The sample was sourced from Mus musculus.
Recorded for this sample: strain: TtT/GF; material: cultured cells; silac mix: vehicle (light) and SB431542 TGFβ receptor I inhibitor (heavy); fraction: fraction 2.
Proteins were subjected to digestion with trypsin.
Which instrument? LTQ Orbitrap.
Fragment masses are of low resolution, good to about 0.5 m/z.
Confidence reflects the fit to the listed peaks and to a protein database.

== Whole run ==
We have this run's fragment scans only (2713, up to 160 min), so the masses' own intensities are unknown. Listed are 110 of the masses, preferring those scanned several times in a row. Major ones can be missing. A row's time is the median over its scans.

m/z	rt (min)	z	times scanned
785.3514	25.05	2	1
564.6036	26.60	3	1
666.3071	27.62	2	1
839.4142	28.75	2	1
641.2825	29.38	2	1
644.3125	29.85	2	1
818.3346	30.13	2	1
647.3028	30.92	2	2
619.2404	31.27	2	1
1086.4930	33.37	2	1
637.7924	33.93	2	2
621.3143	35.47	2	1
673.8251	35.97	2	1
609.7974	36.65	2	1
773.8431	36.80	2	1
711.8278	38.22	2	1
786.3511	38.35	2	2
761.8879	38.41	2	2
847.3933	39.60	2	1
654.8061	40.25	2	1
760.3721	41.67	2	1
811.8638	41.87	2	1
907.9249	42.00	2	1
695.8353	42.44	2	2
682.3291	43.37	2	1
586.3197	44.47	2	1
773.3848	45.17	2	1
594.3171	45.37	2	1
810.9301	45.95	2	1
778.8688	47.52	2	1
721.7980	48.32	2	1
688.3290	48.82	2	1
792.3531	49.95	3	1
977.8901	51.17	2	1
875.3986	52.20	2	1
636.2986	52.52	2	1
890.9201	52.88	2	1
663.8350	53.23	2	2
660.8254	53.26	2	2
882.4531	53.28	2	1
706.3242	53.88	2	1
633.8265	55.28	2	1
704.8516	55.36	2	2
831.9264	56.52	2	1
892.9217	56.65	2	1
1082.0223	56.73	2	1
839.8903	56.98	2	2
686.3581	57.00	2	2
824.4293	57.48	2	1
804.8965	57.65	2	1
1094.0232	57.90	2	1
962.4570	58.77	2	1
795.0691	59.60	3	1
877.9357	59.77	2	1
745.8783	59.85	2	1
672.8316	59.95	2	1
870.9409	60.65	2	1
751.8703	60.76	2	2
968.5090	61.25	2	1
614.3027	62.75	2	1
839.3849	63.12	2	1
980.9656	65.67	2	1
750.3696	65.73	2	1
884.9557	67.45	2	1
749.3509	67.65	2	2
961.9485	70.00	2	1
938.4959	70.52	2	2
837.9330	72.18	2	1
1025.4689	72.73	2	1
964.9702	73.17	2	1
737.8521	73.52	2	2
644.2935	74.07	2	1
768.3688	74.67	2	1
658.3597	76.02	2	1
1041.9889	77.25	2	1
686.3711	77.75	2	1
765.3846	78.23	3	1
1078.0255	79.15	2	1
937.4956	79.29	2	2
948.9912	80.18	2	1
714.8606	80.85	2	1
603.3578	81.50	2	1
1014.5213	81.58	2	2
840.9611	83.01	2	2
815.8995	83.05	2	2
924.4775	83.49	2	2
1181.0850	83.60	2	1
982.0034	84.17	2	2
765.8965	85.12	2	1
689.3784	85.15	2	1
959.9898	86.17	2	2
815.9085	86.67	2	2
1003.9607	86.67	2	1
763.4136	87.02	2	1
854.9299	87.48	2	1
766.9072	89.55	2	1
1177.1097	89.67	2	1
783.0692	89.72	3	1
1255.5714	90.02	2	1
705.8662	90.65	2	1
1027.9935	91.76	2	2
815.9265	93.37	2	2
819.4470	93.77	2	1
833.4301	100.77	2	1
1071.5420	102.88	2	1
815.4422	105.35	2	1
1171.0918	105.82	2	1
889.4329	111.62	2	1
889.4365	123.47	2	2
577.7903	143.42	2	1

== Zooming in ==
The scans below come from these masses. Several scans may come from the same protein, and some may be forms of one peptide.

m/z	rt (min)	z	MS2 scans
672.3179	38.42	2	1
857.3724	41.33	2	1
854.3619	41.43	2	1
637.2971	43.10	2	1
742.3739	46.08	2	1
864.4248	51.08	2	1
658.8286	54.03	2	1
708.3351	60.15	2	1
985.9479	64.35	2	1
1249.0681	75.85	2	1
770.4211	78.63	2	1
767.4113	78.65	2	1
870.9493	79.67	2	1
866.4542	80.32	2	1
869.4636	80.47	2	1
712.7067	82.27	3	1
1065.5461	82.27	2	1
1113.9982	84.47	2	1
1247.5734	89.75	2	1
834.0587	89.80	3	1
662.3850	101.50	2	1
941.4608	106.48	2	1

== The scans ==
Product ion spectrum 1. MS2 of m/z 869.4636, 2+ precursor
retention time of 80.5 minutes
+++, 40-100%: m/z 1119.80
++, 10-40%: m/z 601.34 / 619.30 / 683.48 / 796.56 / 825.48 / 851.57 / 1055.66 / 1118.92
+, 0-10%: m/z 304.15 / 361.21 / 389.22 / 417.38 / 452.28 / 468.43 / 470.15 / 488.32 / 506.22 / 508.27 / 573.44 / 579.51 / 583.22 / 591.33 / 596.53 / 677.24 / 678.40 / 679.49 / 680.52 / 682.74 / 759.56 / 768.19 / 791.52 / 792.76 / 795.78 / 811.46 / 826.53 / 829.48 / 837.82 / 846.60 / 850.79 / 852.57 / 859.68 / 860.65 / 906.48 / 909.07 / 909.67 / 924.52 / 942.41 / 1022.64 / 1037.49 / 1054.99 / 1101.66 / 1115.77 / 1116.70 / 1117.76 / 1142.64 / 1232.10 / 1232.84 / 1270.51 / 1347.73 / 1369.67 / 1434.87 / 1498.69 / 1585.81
Best candidate: SDTSDIPLLLSQVESK[Label:13C(6)]
P(correct): 0.99
Labelled peaks: y10 (1119.80), b6 (619.30), y6 (683.48), b6-H2O (601.34), b10 (1055.66), y7 (796.56), b9 (942.41), y8 (909.67), b5-H2O (488.32), y11 (1232.84), b5 (506.22), b11 (1142.64), b8 (829.48), b13 (1369.67), b9-H2O (924.52), a6 (591.33), y12 (1347.73), y5 (596.53), y4 (468.43), b8-H2O (811.46), y10-H2O (1101.66), b3 (304.15), b15 (1585.81)

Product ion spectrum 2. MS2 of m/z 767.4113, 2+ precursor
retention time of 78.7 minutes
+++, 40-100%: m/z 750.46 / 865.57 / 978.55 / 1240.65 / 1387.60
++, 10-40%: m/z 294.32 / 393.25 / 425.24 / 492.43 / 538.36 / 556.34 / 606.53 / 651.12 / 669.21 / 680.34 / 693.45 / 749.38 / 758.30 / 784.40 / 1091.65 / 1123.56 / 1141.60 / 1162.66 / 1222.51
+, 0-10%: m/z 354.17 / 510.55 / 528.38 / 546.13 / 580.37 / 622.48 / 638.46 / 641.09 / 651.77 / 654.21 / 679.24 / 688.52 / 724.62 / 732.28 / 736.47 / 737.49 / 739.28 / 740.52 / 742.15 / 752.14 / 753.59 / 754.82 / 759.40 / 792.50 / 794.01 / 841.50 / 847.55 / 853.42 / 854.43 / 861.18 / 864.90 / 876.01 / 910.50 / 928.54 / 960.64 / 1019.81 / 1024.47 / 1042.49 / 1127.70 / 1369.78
Best candidate: EELALLDGSNVVFK
P(correct): 0.99
Labelled peaks: y8 (865.57), y9 (978.55), y7 (750.46), b12 (1240.65), b13 (1387.60), b11 (1141.60), y10 (1091.65), b4-H2O (425.24), y11 (1162.66), b11-H2O (1123.56), y2 (294.32), b7 (784.40), b5-H2O (538.36), y3 (393.25), precursor-H2O++ (758.30), y6 (693.45), y4 (492.43), y5 (606.53), b5 (556.34), b3-H2O (354.17), y12++ (638.46), b13-H2O (1369.78), a5 (528.38), b9-H2O (910.50), b10 (1042.49), y9-H2O (960.64), b10-H2O (1024.47), y8-H2O (847.55), b8 (841.50), b9 (928.54)

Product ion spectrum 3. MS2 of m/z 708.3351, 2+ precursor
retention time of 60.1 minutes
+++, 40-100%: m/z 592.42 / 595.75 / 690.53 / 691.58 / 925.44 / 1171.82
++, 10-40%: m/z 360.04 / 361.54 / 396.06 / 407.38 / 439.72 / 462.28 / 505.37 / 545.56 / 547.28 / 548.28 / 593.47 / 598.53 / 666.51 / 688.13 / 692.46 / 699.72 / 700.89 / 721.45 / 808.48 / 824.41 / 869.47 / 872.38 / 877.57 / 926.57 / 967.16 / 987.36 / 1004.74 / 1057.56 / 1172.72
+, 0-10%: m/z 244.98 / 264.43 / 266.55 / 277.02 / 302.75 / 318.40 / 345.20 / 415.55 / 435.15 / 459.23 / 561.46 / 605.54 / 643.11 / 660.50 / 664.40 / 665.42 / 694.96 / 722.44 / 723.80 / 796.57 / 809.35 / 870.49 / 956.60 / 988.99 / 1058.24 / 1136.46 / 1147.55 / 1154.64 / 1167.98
Best candidate: MIDMGFEPDVQK[Label:13C(6)]
P(correct): 0.99
Labelled peaks: y5 (592.42), y10 (1171.82), y8 (925.44), precursor-H2O++ (699.72), b7 (824.41), y10 13C (1172.72), y5 13C (593.47), b5 (548.28), y6 (721.45), y11++ (643.11)

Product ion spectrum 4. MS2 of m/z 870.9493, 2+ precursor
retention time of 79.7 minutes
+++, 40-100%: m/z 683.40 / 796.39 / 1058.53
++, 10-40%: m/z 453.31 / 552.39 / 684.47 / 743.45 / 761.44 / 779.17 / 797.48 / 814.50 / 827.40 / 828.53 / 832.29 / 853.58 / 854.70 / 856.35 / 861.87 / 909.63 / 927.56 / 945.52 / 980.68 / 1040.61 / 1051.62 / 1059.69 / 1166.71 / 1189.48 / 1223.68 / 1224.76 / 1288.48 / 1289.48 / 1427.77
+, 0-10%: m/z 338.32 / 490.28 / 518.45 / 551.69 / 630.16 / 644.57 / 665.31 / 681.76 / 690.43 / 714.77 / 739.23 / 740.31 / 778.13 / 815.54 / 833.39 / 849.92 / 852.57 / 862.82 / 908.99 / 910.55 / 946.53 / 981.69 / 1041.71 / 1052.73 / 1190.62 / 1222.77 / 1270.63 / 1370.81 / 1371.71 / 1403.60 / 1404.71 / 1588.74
Best candidate: IAEGFGDAALIMVDNAK[Label:13C(6)]
P(correct): 0.99
Labelled peaks: y6 (683.40), y7 (796.39), b11 (1058.53), y12 (1223.68), y8 (909.63), b10 (945.52), y9 (980.68), y5 (552.39), y4 (453.31), y15++ (779.17), b9 (832.29), b11-H2O (1040.61), y10 (1051.62), y12 13C (1224.76), b12 (1189.48), y6 13C (684.47), b9-H2O or y16++ (814.50), b8-H2O (743.45), b10-H2O (927.56), b13 (1288.48), b11 13C (1059.69), b13 13C (1289.48), precursor-H2O++ (861.87), y11 (1166.71), y7 13C (797.48), b8 (761.44), y14 (1427.77), b10 13C (946.53), b12 13C (1190.62), b14 (1403.60), y8 13C (910.55), b7 (690.43), y9 13C (981.69), b14 13C (1404.71), b5 (518.45), b9 13C (833.39), y6-H2O (665.31), y13 (1370.81), y3 (338.32), b11-H2O 13C (1041.71), b16 (1588.74), y10 13C (1052.73), a5 (490.28), y13 13C (1371.71), b13-H2O (1270.63)

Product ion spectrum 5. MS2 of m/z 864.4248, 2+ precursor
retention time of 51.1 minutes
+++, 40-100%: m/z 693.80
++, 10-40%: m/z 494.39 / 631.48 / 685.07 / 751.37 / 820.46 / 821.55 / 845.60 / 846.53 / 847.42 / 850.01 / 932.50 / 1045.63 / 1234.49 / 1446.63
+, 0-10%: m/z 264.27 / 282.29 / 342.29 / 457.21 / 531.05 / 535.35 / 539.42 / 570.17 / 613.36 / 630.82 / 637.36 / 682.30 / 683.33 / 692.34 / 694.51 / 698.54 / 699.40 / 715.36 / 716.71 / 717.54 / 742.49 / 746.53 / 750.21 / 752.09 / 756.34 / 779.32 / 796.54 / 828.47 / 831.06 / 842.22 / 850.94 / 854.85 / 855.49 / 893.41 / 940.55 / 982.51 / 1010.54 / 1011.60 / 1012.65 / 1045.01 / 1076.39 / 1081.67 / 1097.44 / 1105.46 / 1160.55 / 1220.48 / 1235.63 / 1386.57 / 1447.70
Best candidate: LLDPEDISVDHPDEK[Label:13C(6)]
P(correct): 0.99
Labelled peaks: y12++ (693.80), y13++ (751.37), b11 (1234.49), b13 (1446.63), y8 (932.50), y4 (494.39), y7 (845.60), y9 (1045.63), y12-H2O++ (685.07), y5 (631.48), y12 (1386.57), precursor-H2O++ (855.49), b7 (796.54), y10 (1160.55), b6 (683.33), y6 (746.53), b3 (342.29), b10 (1097.44), y5-H2O (613.36), y2 (282.29), b11 13C (1235.63), b13 13C (1447.70), b9 (982.51), y2-H2O (264.27), y7-NH3 (828.47)

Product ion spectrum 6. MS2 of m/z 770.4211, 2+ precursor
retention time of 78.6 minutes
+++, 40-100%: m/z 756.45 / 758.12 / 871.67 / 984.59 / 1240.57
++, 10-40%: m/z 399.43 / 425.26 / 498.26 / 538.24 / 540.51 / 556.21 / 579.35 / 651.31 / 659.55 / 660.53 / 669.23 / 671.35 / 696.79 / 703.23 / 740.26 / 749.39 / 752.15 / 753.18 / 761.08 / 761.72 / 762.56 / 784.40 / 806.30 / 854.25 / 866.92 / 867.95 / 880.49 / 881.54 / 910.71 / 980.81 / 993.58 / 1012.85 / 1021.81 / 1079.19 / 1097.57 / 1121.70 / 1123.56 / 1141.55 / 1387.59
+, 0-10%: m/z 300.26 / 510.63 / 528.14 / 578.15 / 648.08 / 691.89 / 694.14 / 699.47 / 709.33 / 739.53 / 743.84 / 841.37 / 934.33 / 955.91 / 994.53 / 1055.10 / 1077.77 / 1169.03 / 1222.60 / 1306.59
Relative to scan 2, the neutral mass is about 6.02 Da heavier. Recurring here: that scan's b5, b7, b8, b11, b12 and b13. Shifted by that mass: that scan's y2 to 300.26, y3 to 399.43, y4 to 498.26, y6 to 699.47, y7 to 756.45.
Best candidate: EELALLDGSNVVFK[Label:13C(6)]
P(correct): 0.99
Labelled peaks: y9 (984.59), y8 (871.67), y7 (756.45), b12 (1240.57), y10 (1097.57), b13 (1387.59), b4-H2O (425.26), b6-H2O (651.31), b6 (669.23), b11 (1141.55), b5-H2O (538.24), b7 (784.40), y3 (399.43), b11-H2O (1123.56), precursor-H2O++ (761.72), b5 (556.21), y4 (498.26), a5 (528.14), b8 (841.37), b12-H2O (1222.60), y6 (699.47), y2 (300.26)

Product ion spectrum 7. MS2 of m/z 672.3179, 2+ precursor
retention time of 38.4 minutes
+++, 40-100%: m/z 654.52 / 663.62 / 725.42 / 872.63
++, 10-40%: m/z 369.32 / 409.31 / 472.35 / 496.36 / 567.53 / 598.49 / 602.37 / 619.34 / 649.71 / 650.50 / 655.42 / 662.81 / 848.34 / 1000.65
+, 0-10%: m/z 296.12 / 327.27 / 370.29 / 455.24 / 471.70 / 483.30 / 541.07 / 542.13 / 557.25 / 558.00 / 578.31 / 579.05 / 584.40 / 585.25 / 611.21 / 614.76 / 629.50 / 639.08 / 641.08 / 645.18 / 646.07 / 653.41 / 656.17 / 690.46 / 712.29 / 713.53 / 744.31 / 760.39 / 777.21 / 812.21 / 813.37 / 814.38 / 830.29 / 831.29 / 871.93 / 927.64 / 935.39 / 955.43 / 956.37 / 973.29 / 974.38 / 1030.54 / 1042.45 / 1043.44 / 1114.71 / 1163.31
Best candidate: DNNQFASASLDR[Label:13C(6)]
P(correct): 0.99
Labelled peaks: y6 (654.52), y7 (725.42), precursor-H2O++ (663.62), y8 (872.63), y4 (496.36), b5 (619.34), y6 13C (655.42), y5 (567.53), b4 (472.35), y3 (409.31), b8 (848.34), y9 (1000.65), b5-NH3 (602.37), b6 (690.46), b8-H2O (830.29), b4-NH3 (455.24), b10-H2O (1030.54), b9 (935.39), b3-NH3 (327.27), b7-NH3 (760.39), y10 (1114.71)

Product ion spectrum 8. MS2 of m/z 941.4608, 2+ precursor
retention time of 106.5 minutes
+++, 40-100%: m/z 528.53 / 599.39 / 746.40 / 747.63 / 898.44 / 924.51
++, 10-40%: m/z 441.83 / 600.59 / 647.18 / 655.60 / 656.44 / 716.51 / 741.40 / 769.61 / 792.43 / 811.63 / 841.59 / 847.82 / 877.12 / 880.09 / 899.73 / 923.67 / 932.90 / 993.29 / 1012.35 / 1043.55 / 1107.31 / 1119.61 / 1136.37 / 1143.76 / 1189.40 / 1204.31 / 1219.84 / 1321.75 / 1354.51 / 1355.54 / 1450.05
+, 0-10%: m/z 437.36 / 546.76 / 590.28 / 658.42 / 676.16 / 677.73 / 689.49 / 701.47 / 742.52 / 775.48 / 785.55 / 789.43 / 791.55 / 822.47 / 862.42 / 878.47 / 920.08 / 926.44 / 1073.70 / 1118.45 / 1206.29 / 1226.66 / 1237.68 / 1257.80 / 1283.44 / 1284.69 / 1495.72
Best candidate: FGVEQDVDM[Oxidation]VFASFIR[Label:13C(6)]
P(correct): 0.99
Labelled peaks: y5 (599.39), y6 (746.40), y4 (528.53), b10 (1136.37), y11 (1321.75), b12 (1354.51), b12 13C (1355.54), b10-NH3 (1119.61), y5 13C (600.59), b10-H2O (1118.45), b6 (676.16), b7 (775.48), b11 (1283.44), a8 (862.42), b6-H2O (658.42)

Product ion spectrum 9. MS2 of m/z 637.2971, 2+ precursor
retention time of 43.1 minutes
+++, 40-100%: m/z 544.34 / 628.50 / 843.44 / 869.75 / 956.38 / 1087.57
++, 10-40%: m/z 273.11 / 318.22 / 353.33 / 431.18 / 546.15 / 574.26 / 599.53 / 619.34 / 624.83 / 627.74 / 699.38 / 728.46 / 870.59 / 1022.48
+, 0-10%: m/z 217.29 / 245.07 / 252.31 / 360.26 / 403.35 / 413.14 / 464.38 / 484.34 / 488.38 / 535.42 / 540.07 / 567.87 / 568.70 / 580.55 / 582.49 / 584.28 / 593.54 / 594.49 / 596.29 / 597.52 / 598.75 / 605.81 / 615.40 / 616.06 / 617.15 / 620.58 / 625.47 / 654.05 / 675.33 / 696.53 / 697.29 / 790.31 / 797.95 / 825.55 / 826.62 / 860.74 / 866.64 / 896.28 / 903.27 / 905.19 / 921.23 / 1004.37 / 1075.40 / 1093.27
Best candidate: SVMIDEDMTAR[Label:13C(6)]
P(correct): 0.99
Labelled peaks: y7 (843.44), y9++ (544.34), y8 (956.38), y9 (1087.57), precursor-H2O++ (628.50), y6 (728.46), b3 (318.22), y3 (353.33), b4 (431.18), b9 (1022.48), y5 (599.53), y4 (484.34), a4 (403.35), b7 (790.31), y2 (252.31), b6 (675.33)

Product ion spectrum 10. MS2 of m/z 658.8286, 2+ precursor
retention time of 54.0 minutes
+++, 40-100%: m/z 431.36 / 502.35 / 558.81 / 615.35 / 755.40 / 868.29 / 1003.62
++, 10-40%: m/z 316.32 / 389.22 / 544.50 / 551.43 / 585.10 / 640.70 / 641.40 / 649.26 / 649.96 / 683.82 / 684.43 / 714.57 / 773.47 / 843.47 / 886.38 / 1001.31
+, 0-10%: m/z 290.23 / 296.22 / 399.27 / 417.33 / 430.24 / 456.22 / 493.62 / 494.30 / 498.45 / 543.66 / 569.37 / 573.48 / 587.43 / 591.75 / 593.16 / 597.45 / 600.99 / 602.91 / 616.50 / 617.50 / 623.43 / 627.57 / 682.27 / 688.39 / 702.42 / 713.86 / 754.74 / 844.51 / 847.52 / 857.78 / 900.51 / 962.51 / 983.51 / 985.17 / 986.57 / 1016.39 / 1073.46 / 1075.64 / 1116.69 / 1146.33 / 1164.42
Best candidate: EAIC[Carbamidomethyl]EVALDYK[Label:13C(6)]
P(correct): 0.99
Labelled peaks: y5 (615.35), y3 (431.36), b7-H2O (755.40), y8 (1003.62), y9++ (558.81), y8++ (502.35), y7 (843.47), b6-H2O (684.43), y6 (714.57), y4 (544.50), y2 (316.32), precursor-H2O++ (649.96), b7 (773.47), y9 (1116.69), b6 (702.42), b4-H2O (456.22), y7 13C (844.51), y5-H2O (597.45), b3-H2O (296.22), b9-H2O (983.51), y5 13C (616.50), y8-NH3 (986.57)

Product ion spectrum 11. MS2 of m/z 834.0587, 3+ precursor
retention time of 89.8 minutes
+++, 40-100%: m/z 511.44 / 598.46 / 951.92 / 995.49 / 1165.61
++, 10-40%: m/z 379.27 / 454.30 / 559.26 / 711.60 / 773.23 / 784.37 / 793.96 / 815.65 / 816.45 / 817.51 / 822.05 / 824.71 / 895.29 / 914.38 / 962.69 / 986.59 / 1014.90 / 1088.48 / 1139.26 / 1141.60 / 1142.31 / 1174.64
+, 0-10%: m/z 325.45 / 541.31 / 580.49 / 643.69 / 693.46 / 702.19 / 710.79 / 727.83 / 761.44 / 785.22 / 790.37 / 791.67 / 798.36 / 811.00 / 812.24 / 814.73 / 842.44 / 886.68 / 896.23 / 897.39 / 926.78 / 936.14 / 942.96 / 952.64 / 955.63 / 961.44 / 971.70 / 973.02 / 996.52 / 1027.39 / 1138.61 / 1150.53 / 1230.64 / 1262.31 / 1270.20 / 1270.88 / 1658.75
Best candidate: AEGSDVANAVLDGADC[Carbamidomethyl]IMLSGETAK[Label:13C(6)]
P(correct): 0.99
Labelled peaks: b20++ (995.49), b19++ (951.92), y5 (511.44), y6 (598.46), b24-H2O++ (1165.61), b18++ (895.29), y19-H2O++ (962.69), b10 (914.38), b22++ (1088.48), b9 (815.65), y7 (711.60), b23++ (1139.26), y15++ (793.96), b24++ (1174.64), y4 (454.30), b20-H2O++ (986.59), b6 (559.26), y8 (842.44), b15++ or y7-H2O (693.46), y23++ (1150.53), b11 (1027.39), y19++ (971.70), b19-H2O++ (942.96), y6-H2O (580.49), b14 (1270.88), b17 (1658.75), y9 (955.63), y11 (1230.64), y3 (325.45), b6-H2O (541.31), b9-NH3 (798.36), y18++ (936.14)

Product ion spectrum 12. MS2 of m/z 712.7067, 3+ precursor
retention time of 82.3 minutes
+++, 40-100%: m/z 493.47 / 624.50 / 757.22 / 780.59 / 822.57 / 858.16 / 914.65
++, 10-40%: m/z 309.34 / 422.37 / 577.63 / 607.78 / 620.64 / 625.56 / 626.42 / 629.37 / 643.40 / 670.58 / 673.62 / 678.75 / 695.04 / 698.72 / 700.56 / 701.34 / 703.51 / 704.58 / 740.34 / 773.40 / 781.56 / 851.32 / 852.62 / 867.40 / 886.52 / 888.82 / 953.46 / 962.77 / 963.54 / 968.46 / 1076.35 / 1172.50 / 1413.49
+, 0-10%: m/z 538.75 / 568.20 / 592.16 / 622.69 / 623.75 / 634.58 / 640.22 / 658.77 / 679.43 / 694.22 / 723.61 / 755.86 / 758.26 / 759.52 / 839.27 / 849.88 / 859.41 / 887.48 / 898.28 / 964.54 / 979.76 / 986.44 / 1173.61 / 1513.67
Best candidate: VIESTQDLGNDLAGVMALQR[Label:13C(6)]
P(correct): 0.99
Labelled peaks: b17++ (858.16), b15++ (757.22), y5 (624.50), b16++ (822.57), b18++ (914.65), y7 (780.59), y4 (493.47), y18++ (962.77), y3 (422.37), y8 (851.32), b12++ (643.40), b11 (1172.50), y2 (309.34), y5 13C (625.56), b8 (886.52), y7 13C (781.56), b7 (773.40), y13-H2O++ (673.62), y14++ (740.34), y6 (723.61), b11 13C (1173.61), y17++ (898.28), b8 13C (887.48), b12-H2O++ (634.58)

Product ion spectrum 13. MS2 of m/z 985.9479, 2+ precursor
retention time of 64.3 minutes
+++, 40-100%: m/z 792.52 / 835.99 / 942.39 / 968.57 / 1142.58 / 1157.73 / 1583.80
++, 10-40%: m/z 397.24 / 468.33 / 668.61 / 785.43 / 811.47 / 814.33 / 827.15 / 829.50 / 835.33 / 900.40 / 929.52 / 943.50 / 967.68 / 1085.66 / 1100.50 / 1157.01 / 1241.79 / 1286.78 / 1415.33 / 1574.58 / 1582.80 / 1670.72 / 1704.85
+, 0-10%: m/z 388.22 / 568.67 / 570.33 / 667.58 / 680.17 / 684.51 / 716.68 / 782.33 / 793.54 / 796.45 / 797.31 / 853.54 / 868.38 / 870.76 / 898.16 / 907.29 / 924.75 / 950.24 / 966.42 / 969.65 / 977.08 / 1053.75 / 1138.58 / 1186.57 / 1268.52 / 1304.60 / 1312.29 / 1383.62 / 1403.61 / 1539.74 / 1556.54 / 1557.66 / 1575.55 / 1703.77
Best candidate: WNSPAEEGLSDC[Carbamidomethyl]EVFPK[Label:13C(6)]
P(correct): 0.99
Labelled peaks: y10 (1157.73), y15++ (835.99), y14 (1583.80), y14++ (792.52), y7 (900.40), y11 (1286.78), y15-H2O++ (827.15), y6 (785.43), y15 (1670.72), y9 (1100.50), y3 (397.24), b14 (1574.58), b7 (814.33), b4-NH3 (468.33), y10-H2O++ (570.33), b7-NH3 (797.31), b14-NH3 (1557.66), y11-H2O (1268.52), b7-H2O (796.45), b11 (1186.57), b3 (388.22), b15-H2O (1703.77), precursor-H2O++ (977.08), b14 13C (1575.55), b9-H2O (966.42), b14-H2O (1556.54)

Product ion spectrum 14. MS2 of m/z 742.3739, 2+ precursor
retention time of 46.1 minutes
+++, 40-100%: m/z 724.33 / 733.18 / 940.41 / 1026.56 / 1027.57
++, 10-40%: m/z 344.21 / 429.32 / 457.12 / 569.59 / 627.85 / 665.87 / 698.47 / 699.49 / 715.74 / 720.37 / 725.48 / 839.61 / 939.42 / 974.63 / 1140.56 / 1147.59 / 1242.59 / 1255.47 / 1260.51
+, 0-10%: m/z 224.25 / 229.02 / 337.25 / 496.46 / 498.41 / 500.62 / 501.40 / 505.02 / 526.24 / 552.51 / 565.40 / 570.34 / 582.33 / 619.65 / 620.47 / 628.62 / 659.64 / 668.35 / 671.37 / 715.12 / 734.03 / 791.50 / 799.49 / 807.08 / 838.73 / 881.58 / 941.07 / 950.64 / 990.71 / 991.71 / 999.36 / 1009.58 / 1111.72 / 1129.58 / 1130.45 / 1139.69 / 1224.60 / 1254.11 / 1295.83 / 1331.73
Best candidate: VEDLSTC[Carbamidomethyl]NDLIAK[Label:13C(6)]
P(correct): 0.99
Labelled peaks: y9 (1027.57), precursor-H2O++ (733.18), y8 (940.41), b11 (1260.51), b4 (457.12), y11 (1255.47), b3 (344.21), y10 (1140.56), a4 (429.32), b10 (1147.59), y7 (839.61), b11-H2O (1242.59), y5 (565.40), b10-H2O (1129.58), y2 (224.25), b2 (229.02), b5-H2O (526.24), b12 (1331.73), y3 (337.25)

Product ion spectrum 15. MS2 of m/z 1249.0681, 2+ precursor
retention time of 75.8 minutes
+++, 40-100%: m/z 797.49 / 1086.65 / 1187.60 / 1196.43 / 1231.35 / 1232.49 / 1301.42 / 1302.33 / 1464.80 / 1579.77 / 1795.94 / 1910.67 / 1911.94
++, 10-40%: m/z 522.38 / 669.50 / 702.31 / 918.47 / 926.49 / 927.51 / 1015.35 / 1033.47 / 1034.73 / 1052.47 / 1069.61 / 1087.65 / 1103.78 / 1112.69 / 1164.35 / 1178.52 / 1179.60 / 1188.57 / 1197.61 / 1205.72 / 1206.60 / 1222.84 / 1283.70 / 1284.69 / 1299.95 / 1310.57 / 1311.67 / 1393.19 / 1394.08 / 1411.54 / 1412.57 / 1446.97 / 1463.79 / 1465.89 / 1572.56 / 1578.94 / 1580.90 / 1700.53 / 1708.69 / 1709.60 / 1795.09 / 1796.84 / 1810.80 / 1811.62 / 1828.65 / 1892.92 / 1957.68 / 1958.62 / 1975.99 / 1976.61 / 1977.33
Best candidate: LC[Carbamidomethyl]SLLDSEDYNTC[Carbamidomethyl]EGAFGALQK[Label:13C(6)]
P(correct): 0.99
Labelled peaks: y13 (1464.80), y12 (1301.42), y14 (1579.77), y11 (1187.60), y16 (1795.94), y10 (1086.65), y12 13C (1302.33), y8 (797.49), y17 (1910.67), b10 (1196.43), y16 13C (1796.84), b9 (1033.47), y5 (522.38), y6 (669.50), y13 13C (1465.89), y14 13C (1580.90), y10 13C (1087.65), y15 (1708.69), y9 (926.49), b16 (1828.65), y12-H2O (1283.70), b17 (1975.99), b16-NH3 (1811.62), b10 13C (1197.61), y20++ (1112.69), b8 (918.47), y12-H2O 13C (1284.69), y20-H2O++ (1103.78), b10-H2O (1178.52), b16-H2O (1810.80), b14 (1700.53), b17-H2O (1957.68), y11 13C (1188.57), b6 (702.31), b12 (1411.54), y15 13C (1709.60), b10-H2O 13C (1179.60), b17-H2O 13C (1958.62), y17-H2O (1892.92), b9-H2O (1015.35), b11 (1310.57), b12 13C (1412.57), y9 13C (927.51)

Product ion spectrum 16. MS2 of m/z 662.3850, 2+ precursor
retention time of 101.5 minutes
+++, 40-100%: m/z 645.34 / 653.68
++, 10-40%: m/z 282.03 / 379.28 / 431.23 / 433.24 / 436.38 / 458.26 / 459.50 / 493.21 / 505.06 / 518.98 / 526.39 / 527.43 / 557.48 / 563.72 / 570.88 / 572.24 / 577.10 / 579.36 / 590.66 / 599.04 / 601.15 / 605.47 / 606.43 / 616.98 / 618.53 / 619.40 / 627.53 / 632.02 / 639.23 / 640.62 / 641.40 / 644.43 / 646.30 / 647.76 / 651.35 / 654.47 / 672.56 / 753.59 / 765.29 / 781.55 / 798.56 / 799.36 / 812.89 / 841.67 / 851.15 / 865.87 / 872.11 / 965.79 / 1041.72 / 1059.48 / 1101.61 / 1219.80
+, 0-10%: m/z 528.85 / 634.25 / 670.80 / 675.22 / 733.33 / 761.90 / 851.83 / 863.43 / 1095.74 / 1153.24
Best candidate: DNNDLLLFILK[Label:13C(6)]
P(correct): 0.95
Labelled peaks: precursor-H2O++ (653.68), y4 (526.39), y5 (639.23), a4 (431.23), b5 (572.24), b7 (798.56), y3 (379.28)

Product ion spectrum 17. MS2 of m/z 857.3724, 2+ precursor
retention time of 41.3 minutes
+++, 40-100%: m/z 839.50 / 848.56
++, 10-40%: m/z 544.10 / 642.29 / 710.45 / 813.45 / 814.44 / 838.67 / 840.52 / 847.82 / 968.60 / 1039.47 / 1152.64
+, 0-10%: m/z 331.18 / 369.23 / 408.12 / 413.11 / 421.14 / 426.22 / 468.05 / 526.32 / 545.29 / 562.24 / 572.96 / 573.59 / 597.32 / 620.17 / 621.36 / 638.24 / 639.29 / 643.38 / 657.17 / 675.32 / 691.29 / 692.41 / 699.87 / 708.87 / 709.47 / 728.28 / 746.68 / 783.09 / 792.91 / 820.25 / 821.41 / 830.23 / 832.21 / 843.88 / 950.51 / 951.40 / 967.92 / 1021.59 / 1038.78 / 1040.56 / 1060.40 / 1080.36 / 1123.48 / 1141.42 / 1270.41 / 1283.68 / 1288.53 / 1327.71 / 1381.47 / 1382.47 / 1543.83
Best candidate: EGEDMIAEEHFGSEK[Label:13C(6)]
P(correct): 0.99
Labelled peaks: precursor-H2O++ (848.56), y7 (839.50), y9 (1039.47), y8 (968.60), y7 13C (840.52), y11++ (642.29), y6 (710.45), y10 (1152.64), b5-H2O (544.10), b4-H2O (413.11), y12++ (699.87), b7-H2O (728.28), b11 (1288.53), y11 (1283.68), y7-H2O (821.41), b10 (1141.42), y4 (426.22), b6 (675.32), y8-NH3 (951.40), b10-H2O (1123.48), y14++ (792.91), y3 (369.23), y9 13C (1040.56), y8-H2O (950.51), y9-H2O (1021.59), b12-H2O (1327.71), b5-H2O 13C (545.29), b5 (562.24)

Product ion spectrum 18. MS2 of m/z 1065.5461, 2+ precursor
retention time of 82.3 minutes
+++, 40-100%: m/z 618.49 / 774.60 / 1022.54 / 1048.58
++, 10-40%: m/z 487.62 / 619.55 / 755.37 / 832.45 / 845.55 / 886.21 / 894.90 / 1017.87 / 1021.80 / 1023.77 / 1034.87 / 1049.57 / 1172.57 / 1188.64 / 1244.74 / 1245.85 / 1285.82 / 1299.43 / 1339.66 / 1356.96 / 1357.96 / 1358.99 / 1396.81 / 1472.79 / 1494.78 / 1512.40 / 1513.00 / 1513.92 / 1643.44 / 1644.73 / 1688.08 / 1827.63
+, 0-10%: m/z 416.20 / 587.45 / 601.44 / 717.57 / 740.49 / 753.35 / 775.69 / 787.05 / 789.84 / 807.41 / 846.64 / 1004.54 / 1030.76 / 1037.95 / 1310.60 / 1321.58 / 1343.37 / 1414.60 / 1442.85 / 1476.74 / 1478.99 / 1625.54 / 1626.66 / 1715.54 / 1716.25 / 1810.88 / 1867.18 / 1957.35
Compared with scan 12, the neutral mass is about 6.02 Da lighter. Shared peaks include scan 12's b11. Moved by the same mass: that scan's y3 to 416.20, y4 to 487.62, y5 to 618.49, y6 to 717.57, y7 to 774.60.
Best candidate: VIESTQDLGNDLAGVMALQR
P(correct): 0.99
Labelled peaks: y5 (618.49), y7 (774.60), y12 (1244.74), y13 (1357.96), y8 (845.55), b13 (1356.96), b15 (1513.00), b15-H2O (1494.78), y14 (1472.79), y13 13C (1358.99), y4 (487.62), y12 13C (1245.85), b14-NH3 (1396.81), b12 (1285.82), b7-H2O (755.37), b15 13C (1513.92), b11 (1172.57), y3 (416.20), y5-NH3 (601.44), y6 (717.57), y7 13C (775.69), y8 13C (846.64)

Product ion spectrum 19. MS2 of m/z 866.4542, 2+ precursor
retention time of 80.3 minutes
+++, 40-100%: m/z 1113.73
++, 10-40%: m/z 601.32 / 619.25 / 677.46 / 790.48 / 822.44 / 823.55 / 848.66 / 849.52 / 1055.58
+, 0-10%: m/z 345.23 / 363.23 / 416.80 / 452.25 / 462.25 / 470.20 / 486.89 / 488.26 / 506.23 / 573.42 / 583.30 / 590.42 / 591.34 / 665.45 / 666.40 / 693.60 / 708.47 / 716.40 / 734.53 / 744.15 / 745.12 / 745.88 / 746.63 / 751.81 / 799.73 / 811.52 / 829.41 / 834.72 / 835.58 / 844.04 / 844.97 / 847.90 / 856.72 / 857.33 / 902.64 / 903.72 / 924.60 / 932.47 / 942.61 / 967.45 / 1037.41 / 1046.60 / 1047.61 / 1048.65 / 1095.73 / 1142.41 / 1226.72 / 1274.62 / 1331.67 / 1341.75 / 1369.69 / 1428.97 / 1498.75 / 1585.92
Against scan 1, the neutral mass is about 6.02 Da lighter. Recurring here: scan 1's b5, b6, b8, b9, b10 and b13. Moved by the same mass: scan 1's y4 to 462.25, y5 to 590.42, y6 to 677.46, y7 to 790.48, y8 to 903.72.
Best candidate: SDTSDIPLLLSQVESK
P(correct): 0.99
Labelled peaks: y10 (1113.73), b6 (619.25), y6 (677.46), b6-H2O (601.32), b10 (1055.58), y7 (790.48), y8 (903.72), b14 (1498.75), b9 (942.61), y11 (1226.72), b13 (1369.69), b8 (829.41), y5 (590.42), b5 (506.23), b5-H2O (488.26), y10-H2O (1095.73), b9-H2O (924.60), y3-H2O (345.23), y5-NH3 (573.42), y4 (462.25)

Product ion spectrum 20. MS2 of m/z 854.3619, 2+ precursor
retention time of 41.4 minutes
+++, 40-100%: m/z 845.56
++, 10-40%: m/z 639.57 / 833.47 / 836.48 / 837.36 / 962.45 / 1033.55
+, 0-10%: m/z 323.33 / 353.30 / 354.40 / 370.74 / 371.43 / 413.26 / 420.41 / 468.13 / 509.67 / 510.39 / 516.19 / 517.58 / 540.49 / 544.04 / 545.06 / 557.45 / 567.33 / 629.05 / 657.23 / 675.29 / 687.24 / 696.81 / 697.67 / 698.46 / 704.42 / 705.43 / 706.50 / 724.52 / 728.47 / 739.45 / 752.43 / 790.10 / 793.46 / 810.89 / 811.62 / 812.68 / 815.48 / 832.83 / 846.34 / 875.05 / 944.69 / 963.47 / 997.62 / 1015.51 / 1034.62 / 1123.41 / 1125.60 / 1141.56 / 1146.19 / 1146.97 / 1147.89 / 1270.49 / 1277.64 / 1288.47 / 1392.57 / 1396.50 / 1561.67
Relative to scan 17, this peptide measures about 6.02 Da lighter. The peaks in common include scan 17's b10 and b11. Shifted by that mass: that scan's y4 to 420.41, y6 to 704.42, y7 to 833.47, y8 to 962.45, y9 to 1033.55.
Best candidate: EGEDMIAEEHFGSEK
P(correct): 0.99
Labelled peaks: precursor-H2O++ (845.56), y9 (1033.55), y8 (962.45), y11++ (639.57), y7 (833.47), y9 13C (1034.62), y6 (704.42), b4-H2O (413.26), y5 (567.33), y14++ (790.10), b6-H2O (657.23), y4 (420.41), b7-H2O (728.47), b10-H2O (1123.41), b10 (1141.56), y11 (1277.64), y9-H2O (1015.51), y12++ (696.81), y9++ (517.58), b11 (1288.47), b11-H2O (1270.49), y8 13C (963.47), y6 13C (705.43)

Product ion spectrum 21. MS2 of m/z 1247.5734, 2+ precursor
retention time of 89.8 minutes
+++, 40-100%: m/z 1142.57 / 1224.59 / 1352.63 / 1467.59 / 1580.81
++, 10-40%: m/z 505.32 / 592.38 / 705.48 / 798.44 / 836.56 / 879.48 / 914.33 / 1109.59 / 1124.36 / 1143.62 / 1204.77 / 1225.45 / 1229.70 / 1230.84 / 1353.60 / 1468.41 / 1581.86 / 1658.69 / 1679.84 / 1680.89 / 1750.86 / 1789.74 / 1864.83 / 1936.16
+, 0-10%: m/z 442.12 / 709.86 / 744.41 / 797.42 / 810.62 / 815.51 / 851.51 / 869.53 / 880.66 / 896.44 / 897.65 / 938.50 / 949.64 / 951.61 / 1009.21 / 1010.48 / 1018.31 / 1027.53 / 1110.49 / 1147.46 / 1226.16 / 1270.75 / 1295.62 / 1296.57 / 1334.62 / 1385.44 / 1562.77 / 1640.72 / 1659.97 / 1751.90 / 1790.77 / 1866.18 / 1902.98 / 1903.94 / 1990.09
Relative to scan 11, the neutral mass is about 6.02 Da lighter. Shared peaks include that scan's b9, b10, b11, b14 and b17. Shifted by that mass: that scan's y5 to 505.32, y6 to 592.38, y7 to 705.48, y8 to 836.56, y9 to 949.64.
Best candidate: AEGSDVANAVLDGADC[Carbamidomethyl]IMLSGETAK
P(correct): 0.99
Labelled peaks: y15 (1580.81), y14 (1467.59), y13 (1352.63), y11 (1224.59), b12 (1142.57), y16 (1679.84), y14 13C (1468.41), y10 (1109.59), y15 13C (1581.86), b10 (914.33), y8 (836.56), y17 (1750.86), y19 (1936.16), b17 (1658.69), y6 (592.38), y7 (705.48), y13 13C (1353.60), b9-NH3 (798.44), y18 (1864.83), y16 13C (1680.89), b18 (1789.74), y11 13C (1225.45), b12-H2O (1124.36), y5 (505.32), b12 13C (1143.62), b15 (1385.44), b10-H2O (896.44), b11 (1027.53), b11-NH3 (1010.48), b9 (815.51), b19 (1902.98), b14 (1270.75), b20 (1990.09), y23++ (1147.46), y17 13C (1751.90), b8 (744.41), b9-H2O (797.42), y15-H2O (1562.77), b18 13C (1790.77), b17-H2O (1640.72), b19 13C (1903.94), y13-H2O (1334.62), b5-H2O (442.12), y9 (949.64), y10 13C (1110.49), y12 (1295.62), y20++ (1018.31)

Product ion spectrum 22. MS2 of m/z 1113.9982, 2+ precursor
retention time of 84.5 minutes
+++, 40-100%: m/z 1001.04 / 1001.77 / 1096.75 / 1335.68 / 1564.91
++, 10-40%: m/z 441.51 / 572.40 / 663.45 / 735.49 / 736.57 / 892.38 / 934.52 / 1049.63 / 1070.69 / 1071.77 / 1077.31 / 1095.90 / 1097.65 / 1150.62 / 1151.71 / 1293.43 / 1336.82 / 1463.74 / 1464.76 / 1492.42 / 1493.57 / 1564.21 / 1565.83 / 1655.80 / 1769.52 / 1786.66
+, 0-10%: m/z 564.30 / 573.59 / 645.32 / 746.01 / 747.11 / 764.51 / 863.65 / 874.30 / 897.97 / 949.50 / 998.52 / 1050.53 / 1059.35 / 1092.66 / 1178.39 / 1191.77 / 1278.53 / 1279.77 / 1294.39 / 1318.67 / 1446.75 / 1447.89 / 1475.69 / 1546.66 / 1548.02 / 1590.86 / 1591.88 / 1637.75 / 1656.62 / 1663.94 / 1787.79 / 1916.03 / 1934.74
Best candidate: DMGEMVTQGQTDAQYMFLR[Label:13C(6)]
P(correct): 0.99
Labelled peaks: y11 (1335.68), y13 (1564.91), y5 (735.49), y13 13C (1565.83), y11 13C (1336.82), y9 (1150.62), b6 (663.45), b8 (892.38), y3 (441.51), y12 (1463.74), y7 (934.52), b16 (1786.66), y9 13C (1151.71), b10 (1077.31), y8 (1049.63), y4 (572.40), b15 (1655.80), b14 (1492.42), b14 13C (1493.57), y5 13C (736.57), y12 13C (1464.76), b12 (1293.43), y6 (863.65), b8-H2O (874.30), y14 (1663.94), b16 13C (1787.79), b11 (1178.39), b10-H2O (1059.35), b15 13C (1656.62), b9 (949.50), b14-NH3 (1475.69), y10 (1278.53), b7 (764.51), b5 (564.30), b6-H2O (645.32), y8 13C (1050.53), b15-H2O (1637.75), y13-H2O (1546.66), y11-NH3 (1318.67), y12-NH3 13C (1447.89), y12-NH3 (1446.75), b12 13C (1294.39), y15++ (897.97), y4 13C (573.59)

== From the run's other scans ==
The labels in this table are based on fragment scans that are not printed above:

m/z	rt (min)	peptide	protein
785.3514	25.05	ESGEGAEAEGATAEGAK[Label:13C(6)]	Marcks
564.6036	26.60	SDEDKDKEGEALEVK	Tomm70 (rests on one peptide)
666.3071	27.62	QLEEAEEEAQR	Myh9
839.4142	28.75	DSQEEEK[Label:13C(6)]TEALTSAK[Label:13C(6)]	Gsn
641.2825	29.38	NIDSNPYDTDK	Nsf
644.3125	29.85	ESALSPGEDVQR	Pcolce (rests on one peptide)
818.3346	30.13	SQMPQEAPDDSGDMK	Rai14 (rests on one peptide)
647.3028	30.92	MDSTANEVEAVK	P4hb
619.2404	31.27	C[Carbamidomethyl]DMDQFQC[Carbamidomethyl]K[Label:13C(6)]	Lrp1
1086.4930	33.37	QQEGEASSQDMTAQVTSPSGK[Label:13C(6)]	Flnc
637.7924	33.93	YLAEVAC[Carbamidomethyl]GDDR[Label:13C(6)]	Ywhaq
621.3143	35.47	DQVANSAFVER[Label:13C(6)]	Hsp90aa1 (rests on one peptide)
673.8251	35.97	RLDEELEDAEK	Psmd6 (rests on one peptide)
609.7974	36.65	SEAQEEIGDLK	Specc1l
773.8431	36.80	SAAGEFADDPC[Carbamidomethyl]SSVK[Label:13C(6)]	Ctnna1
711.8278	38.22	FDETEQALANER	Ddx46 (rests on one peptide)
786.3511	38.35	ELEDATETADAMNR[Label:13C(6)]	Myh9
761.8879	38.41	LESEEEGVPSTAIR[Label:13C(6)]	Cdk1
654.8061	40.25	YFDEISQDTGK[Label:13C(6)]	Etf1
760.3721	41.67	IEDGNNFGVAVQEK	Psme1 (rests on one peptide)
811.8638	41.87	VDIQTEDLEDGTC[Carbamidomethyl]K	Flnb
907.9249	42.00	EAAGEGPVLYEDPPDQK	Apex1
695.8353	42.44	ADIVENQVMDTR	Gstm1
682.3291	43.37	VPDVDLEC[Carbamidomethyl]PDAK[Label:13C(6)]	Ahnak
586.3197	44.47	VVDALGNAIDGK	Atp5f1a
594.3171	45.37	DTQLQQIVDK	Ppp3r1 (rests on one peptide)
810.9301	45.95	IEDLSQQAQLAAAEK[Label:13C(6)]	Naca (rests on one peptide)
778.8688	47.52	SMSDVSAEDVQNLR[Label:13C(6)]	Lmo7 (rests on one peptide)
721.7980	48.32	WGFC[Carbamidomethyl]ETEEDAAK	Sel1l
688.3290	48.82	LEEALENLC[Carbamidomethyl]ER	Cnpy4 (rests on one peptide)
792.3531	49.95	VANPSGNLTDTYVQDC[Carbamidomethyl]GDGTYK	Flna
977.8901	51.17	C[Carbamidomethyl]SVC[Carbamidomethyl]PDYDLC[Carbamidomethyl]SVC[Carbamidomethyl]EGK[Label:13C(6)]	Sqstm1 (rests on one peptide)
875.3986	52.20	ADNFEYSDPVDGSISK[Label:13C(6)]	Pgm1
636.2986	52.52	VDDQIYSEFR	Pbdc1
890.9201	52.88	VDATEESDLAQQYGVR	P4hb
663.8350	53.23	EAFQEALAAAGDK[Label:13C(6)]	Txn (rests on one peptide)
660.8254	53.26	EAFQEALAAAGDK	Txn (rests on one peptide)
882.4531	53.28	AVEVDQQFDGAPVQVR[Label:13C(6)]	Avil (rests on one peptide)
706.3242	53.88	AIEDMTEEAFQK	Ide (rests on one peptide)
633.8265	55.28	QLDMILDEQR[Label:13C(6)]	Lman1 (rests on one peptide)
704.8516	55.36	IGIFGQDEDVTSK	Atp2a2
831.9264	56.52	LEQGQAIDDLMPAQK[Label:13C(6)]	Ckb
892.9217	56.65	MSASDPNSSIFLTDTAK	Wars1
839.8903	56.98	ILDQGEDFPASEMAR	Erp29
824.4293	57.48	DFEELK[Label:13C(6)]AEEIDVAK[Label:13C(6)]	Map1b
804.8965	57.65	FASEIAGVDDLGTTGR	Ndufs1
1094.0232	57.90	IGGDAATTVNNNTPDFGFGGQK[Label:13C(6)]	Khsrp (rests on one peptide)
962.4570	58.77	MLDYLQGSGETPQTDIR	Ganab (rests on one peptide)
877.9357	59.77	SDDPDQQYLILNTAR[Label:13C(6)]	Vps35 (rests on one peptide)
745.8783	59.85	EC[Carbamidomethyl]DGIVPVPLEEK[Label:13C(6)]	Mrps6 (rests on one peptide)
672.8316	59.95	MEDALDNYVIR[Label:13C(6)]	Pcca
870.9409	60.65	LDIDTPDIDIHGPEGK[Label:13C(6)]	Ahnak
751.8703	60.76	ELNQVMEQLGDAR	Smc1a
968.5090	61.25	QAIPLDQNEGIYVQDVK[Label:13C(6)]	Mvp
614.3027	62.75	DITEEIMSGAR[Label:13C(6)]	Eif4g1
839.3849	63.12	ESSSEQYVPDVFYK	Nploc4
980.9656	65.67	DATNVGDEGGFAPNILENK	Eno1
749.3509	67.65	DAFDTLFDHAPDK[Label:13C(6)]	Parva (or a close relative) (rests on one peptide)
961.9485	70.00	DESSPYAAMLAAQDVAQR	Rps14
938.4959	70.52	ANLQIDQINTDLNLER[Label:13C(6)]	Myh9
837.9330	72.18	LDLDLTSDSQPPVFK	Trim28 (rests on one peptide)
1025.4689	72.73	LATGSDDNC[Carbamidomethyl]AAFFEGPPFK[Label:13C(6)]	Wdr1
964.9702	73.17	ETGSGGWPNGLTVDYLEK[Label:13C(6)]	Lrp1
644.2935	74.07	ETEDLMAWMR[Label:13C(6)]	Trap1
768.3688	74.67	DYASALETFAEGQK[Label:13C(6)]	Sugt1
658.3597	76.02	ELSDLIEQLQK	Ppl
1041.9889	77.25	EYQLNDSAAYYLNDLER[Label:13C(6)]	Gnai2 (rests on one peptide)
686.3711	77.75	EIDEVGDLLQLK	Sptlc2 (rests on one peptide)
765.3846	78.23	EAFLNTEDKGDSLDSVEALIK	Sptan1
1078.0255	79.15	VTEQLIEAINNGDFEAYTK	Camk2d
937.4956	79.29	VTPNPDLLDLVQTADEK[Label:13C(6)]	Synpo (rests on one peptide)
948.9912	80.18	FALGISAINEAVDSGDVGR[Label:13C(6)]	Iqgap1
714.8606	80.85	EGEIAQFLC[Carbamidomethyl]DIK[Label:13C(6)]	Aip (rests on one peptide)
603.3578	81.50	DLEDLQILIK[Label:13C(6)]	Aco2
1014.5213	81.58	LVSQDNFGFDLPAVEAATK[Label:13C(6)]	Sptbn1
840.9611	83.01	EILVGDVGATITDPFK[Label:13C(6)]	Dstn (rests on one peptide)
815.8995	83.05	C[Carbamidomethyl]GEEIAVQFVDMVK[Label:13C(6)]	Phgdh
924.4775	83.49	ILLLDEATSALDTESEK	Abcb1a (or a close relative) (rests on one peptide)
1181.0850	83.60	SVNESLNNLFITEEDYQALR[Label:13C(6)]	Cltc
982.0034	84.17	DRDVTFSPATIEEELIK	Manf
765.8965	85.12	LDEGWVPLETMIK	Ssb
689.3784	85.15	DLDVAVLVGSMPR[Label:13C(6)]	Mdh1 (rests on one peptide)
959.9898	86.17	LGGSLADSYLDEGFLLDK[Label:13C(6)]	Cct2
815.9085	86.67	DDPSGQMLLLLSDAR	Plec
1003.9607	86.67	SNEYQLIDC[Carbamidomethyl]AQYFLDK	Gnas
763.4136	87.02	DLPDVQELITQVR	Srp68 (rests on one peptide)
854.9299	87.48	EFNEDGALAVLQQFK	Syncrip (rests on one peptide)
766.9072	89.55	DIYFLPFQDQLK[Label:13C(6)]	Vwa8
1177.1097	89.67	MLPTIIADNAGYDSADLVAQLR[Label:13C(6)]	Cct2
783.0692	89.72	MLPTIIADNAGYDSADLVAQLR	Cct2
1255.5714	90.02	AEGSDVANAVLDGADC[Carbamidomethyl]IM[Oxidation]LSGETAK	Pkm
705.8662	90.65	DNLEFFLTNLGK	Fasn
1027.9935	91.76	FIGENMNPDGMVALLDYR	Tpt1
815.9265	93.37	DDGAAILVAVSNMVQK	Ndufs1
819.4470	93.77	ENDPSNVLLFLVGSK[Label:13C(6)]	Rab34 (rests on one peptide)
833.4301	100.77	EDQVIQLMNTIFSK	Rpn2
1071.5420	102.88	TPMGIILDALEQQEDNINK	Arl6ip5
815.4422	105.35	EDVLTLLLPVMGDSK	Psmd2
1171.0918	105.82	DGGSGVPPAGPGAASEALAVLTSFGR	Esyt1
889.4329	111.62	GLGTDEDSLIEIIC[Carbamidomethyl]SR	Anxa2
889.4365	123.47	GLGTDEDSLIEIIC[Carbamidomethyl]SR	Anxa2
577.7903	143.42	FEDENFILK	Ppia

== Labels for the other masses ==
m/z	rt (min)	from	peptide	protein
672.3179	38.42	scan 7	DNNQFASASLDR[Label:13C(6)]	Copb2
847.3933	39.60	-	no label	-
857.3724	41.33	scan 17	EGEDMIAEEHFGSEK[Label:13C(6)]	Sptbn1
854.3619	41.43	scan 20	EGEDMIAEEHFGSEK	Sptbn1
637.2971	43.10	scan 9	SVMIDEDMTAR[Label:13C(6)]	Ilk
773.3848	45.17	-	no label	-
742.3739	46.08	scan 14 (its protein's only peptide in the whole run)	VEDLSTC[Carbamidomethyl]NDLIAK[Label:13C(6)]	Osbp (rests on one peptide)
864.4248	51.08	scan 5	LLDPEDISVDHPDEK[Label:13C(6)]	Sptbn1
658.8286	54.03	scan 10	EAIC[Carbamidomethyl]EVALDYK[Label:13C(6)]	Sptbn1
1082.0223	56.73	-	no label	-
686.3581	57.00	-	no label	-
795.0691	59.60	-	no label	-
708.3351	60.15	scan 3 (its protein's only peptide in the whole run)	MIDMGFEPDVQK[Label:13C(6)]	Ddx23 (rests on one peptide)
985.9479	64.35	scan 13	WNSPAEEGLSDC[Carbamidomethyl]EVFPK[Label:13C(6)]	Hspa4
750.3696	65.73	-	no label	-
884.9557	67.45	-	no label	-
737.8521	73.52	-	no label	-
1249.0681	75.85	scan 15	LC[Carbamidomethyl]SLLDSEDYNTC[Carbamidomethyl]EGAFGALQK[Label:13C(6)]	Tnpo1
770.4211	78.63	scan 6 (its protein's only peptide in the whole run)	EELALLDGSNVVFK[Label:13C(6)]	Pfdn6 (rests on one peptide)
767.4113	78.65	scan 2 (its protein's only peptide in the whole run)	EELALLDGSNVVFK	Pfdn6 (rests on one peptide)
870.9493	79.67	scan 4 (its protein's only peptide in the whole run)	IAEGFGDAALIMVDNAK[Label:13C(6)]	Emc8 (rests on one peptide)
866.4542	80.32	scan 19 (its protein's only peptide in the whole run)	SDTSDIPLLLSQVESK	Fam98b (rests on one peptide)
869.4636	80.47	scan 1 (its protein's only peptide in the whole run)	SDTSDIPLLLSQVESK[Label:13C(6)]	Fam98b (rests on one peptide)
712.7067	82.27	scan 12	VIESTQDLGNDLAGVMALQR[Label:13C(6)]	Sptbn1
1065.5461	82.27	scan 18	VIESTQDLGNDLAGVMALQR	Sptbn1
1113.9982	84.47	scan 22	DMGEMVTQGQTDAQYMFLR[Label:13C(6)]	Sptbn1
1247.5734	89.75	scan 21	AEGSDVANAVLDGADC[Carbamidomethyl]IMLSGETAK	Pkm
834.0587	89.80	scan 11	AEGSDVANAVLDGADC[Carbamidomethyl]IMLSGETAK[Label:13C(6)]	Pkm
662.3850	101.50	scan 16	DNNDLLLFILK[Label:13C(6)]	Mcm2
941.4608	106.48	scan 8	FGVEQDVDM[Oxidation]VFASFIR[Label:13C(6)]	Pkm

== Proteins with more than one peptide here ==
- Scans 5, 10, 12, 17, 18, 20 and 22: 5 peptides of Spectrin beta chain, non-erythrocytic 1 (Sptbn1, Q62261). These scans cover residues 250-264, 700-714, 977-996, 1123-1141 and 2258-2268 of its 2363 residues.
- Scans 8, 11 and 21: 2 peptides of Pyruvate kinase PKM (Pkm, P52480). These scans cover residues 231-246 and 343-367 of its 531 residues.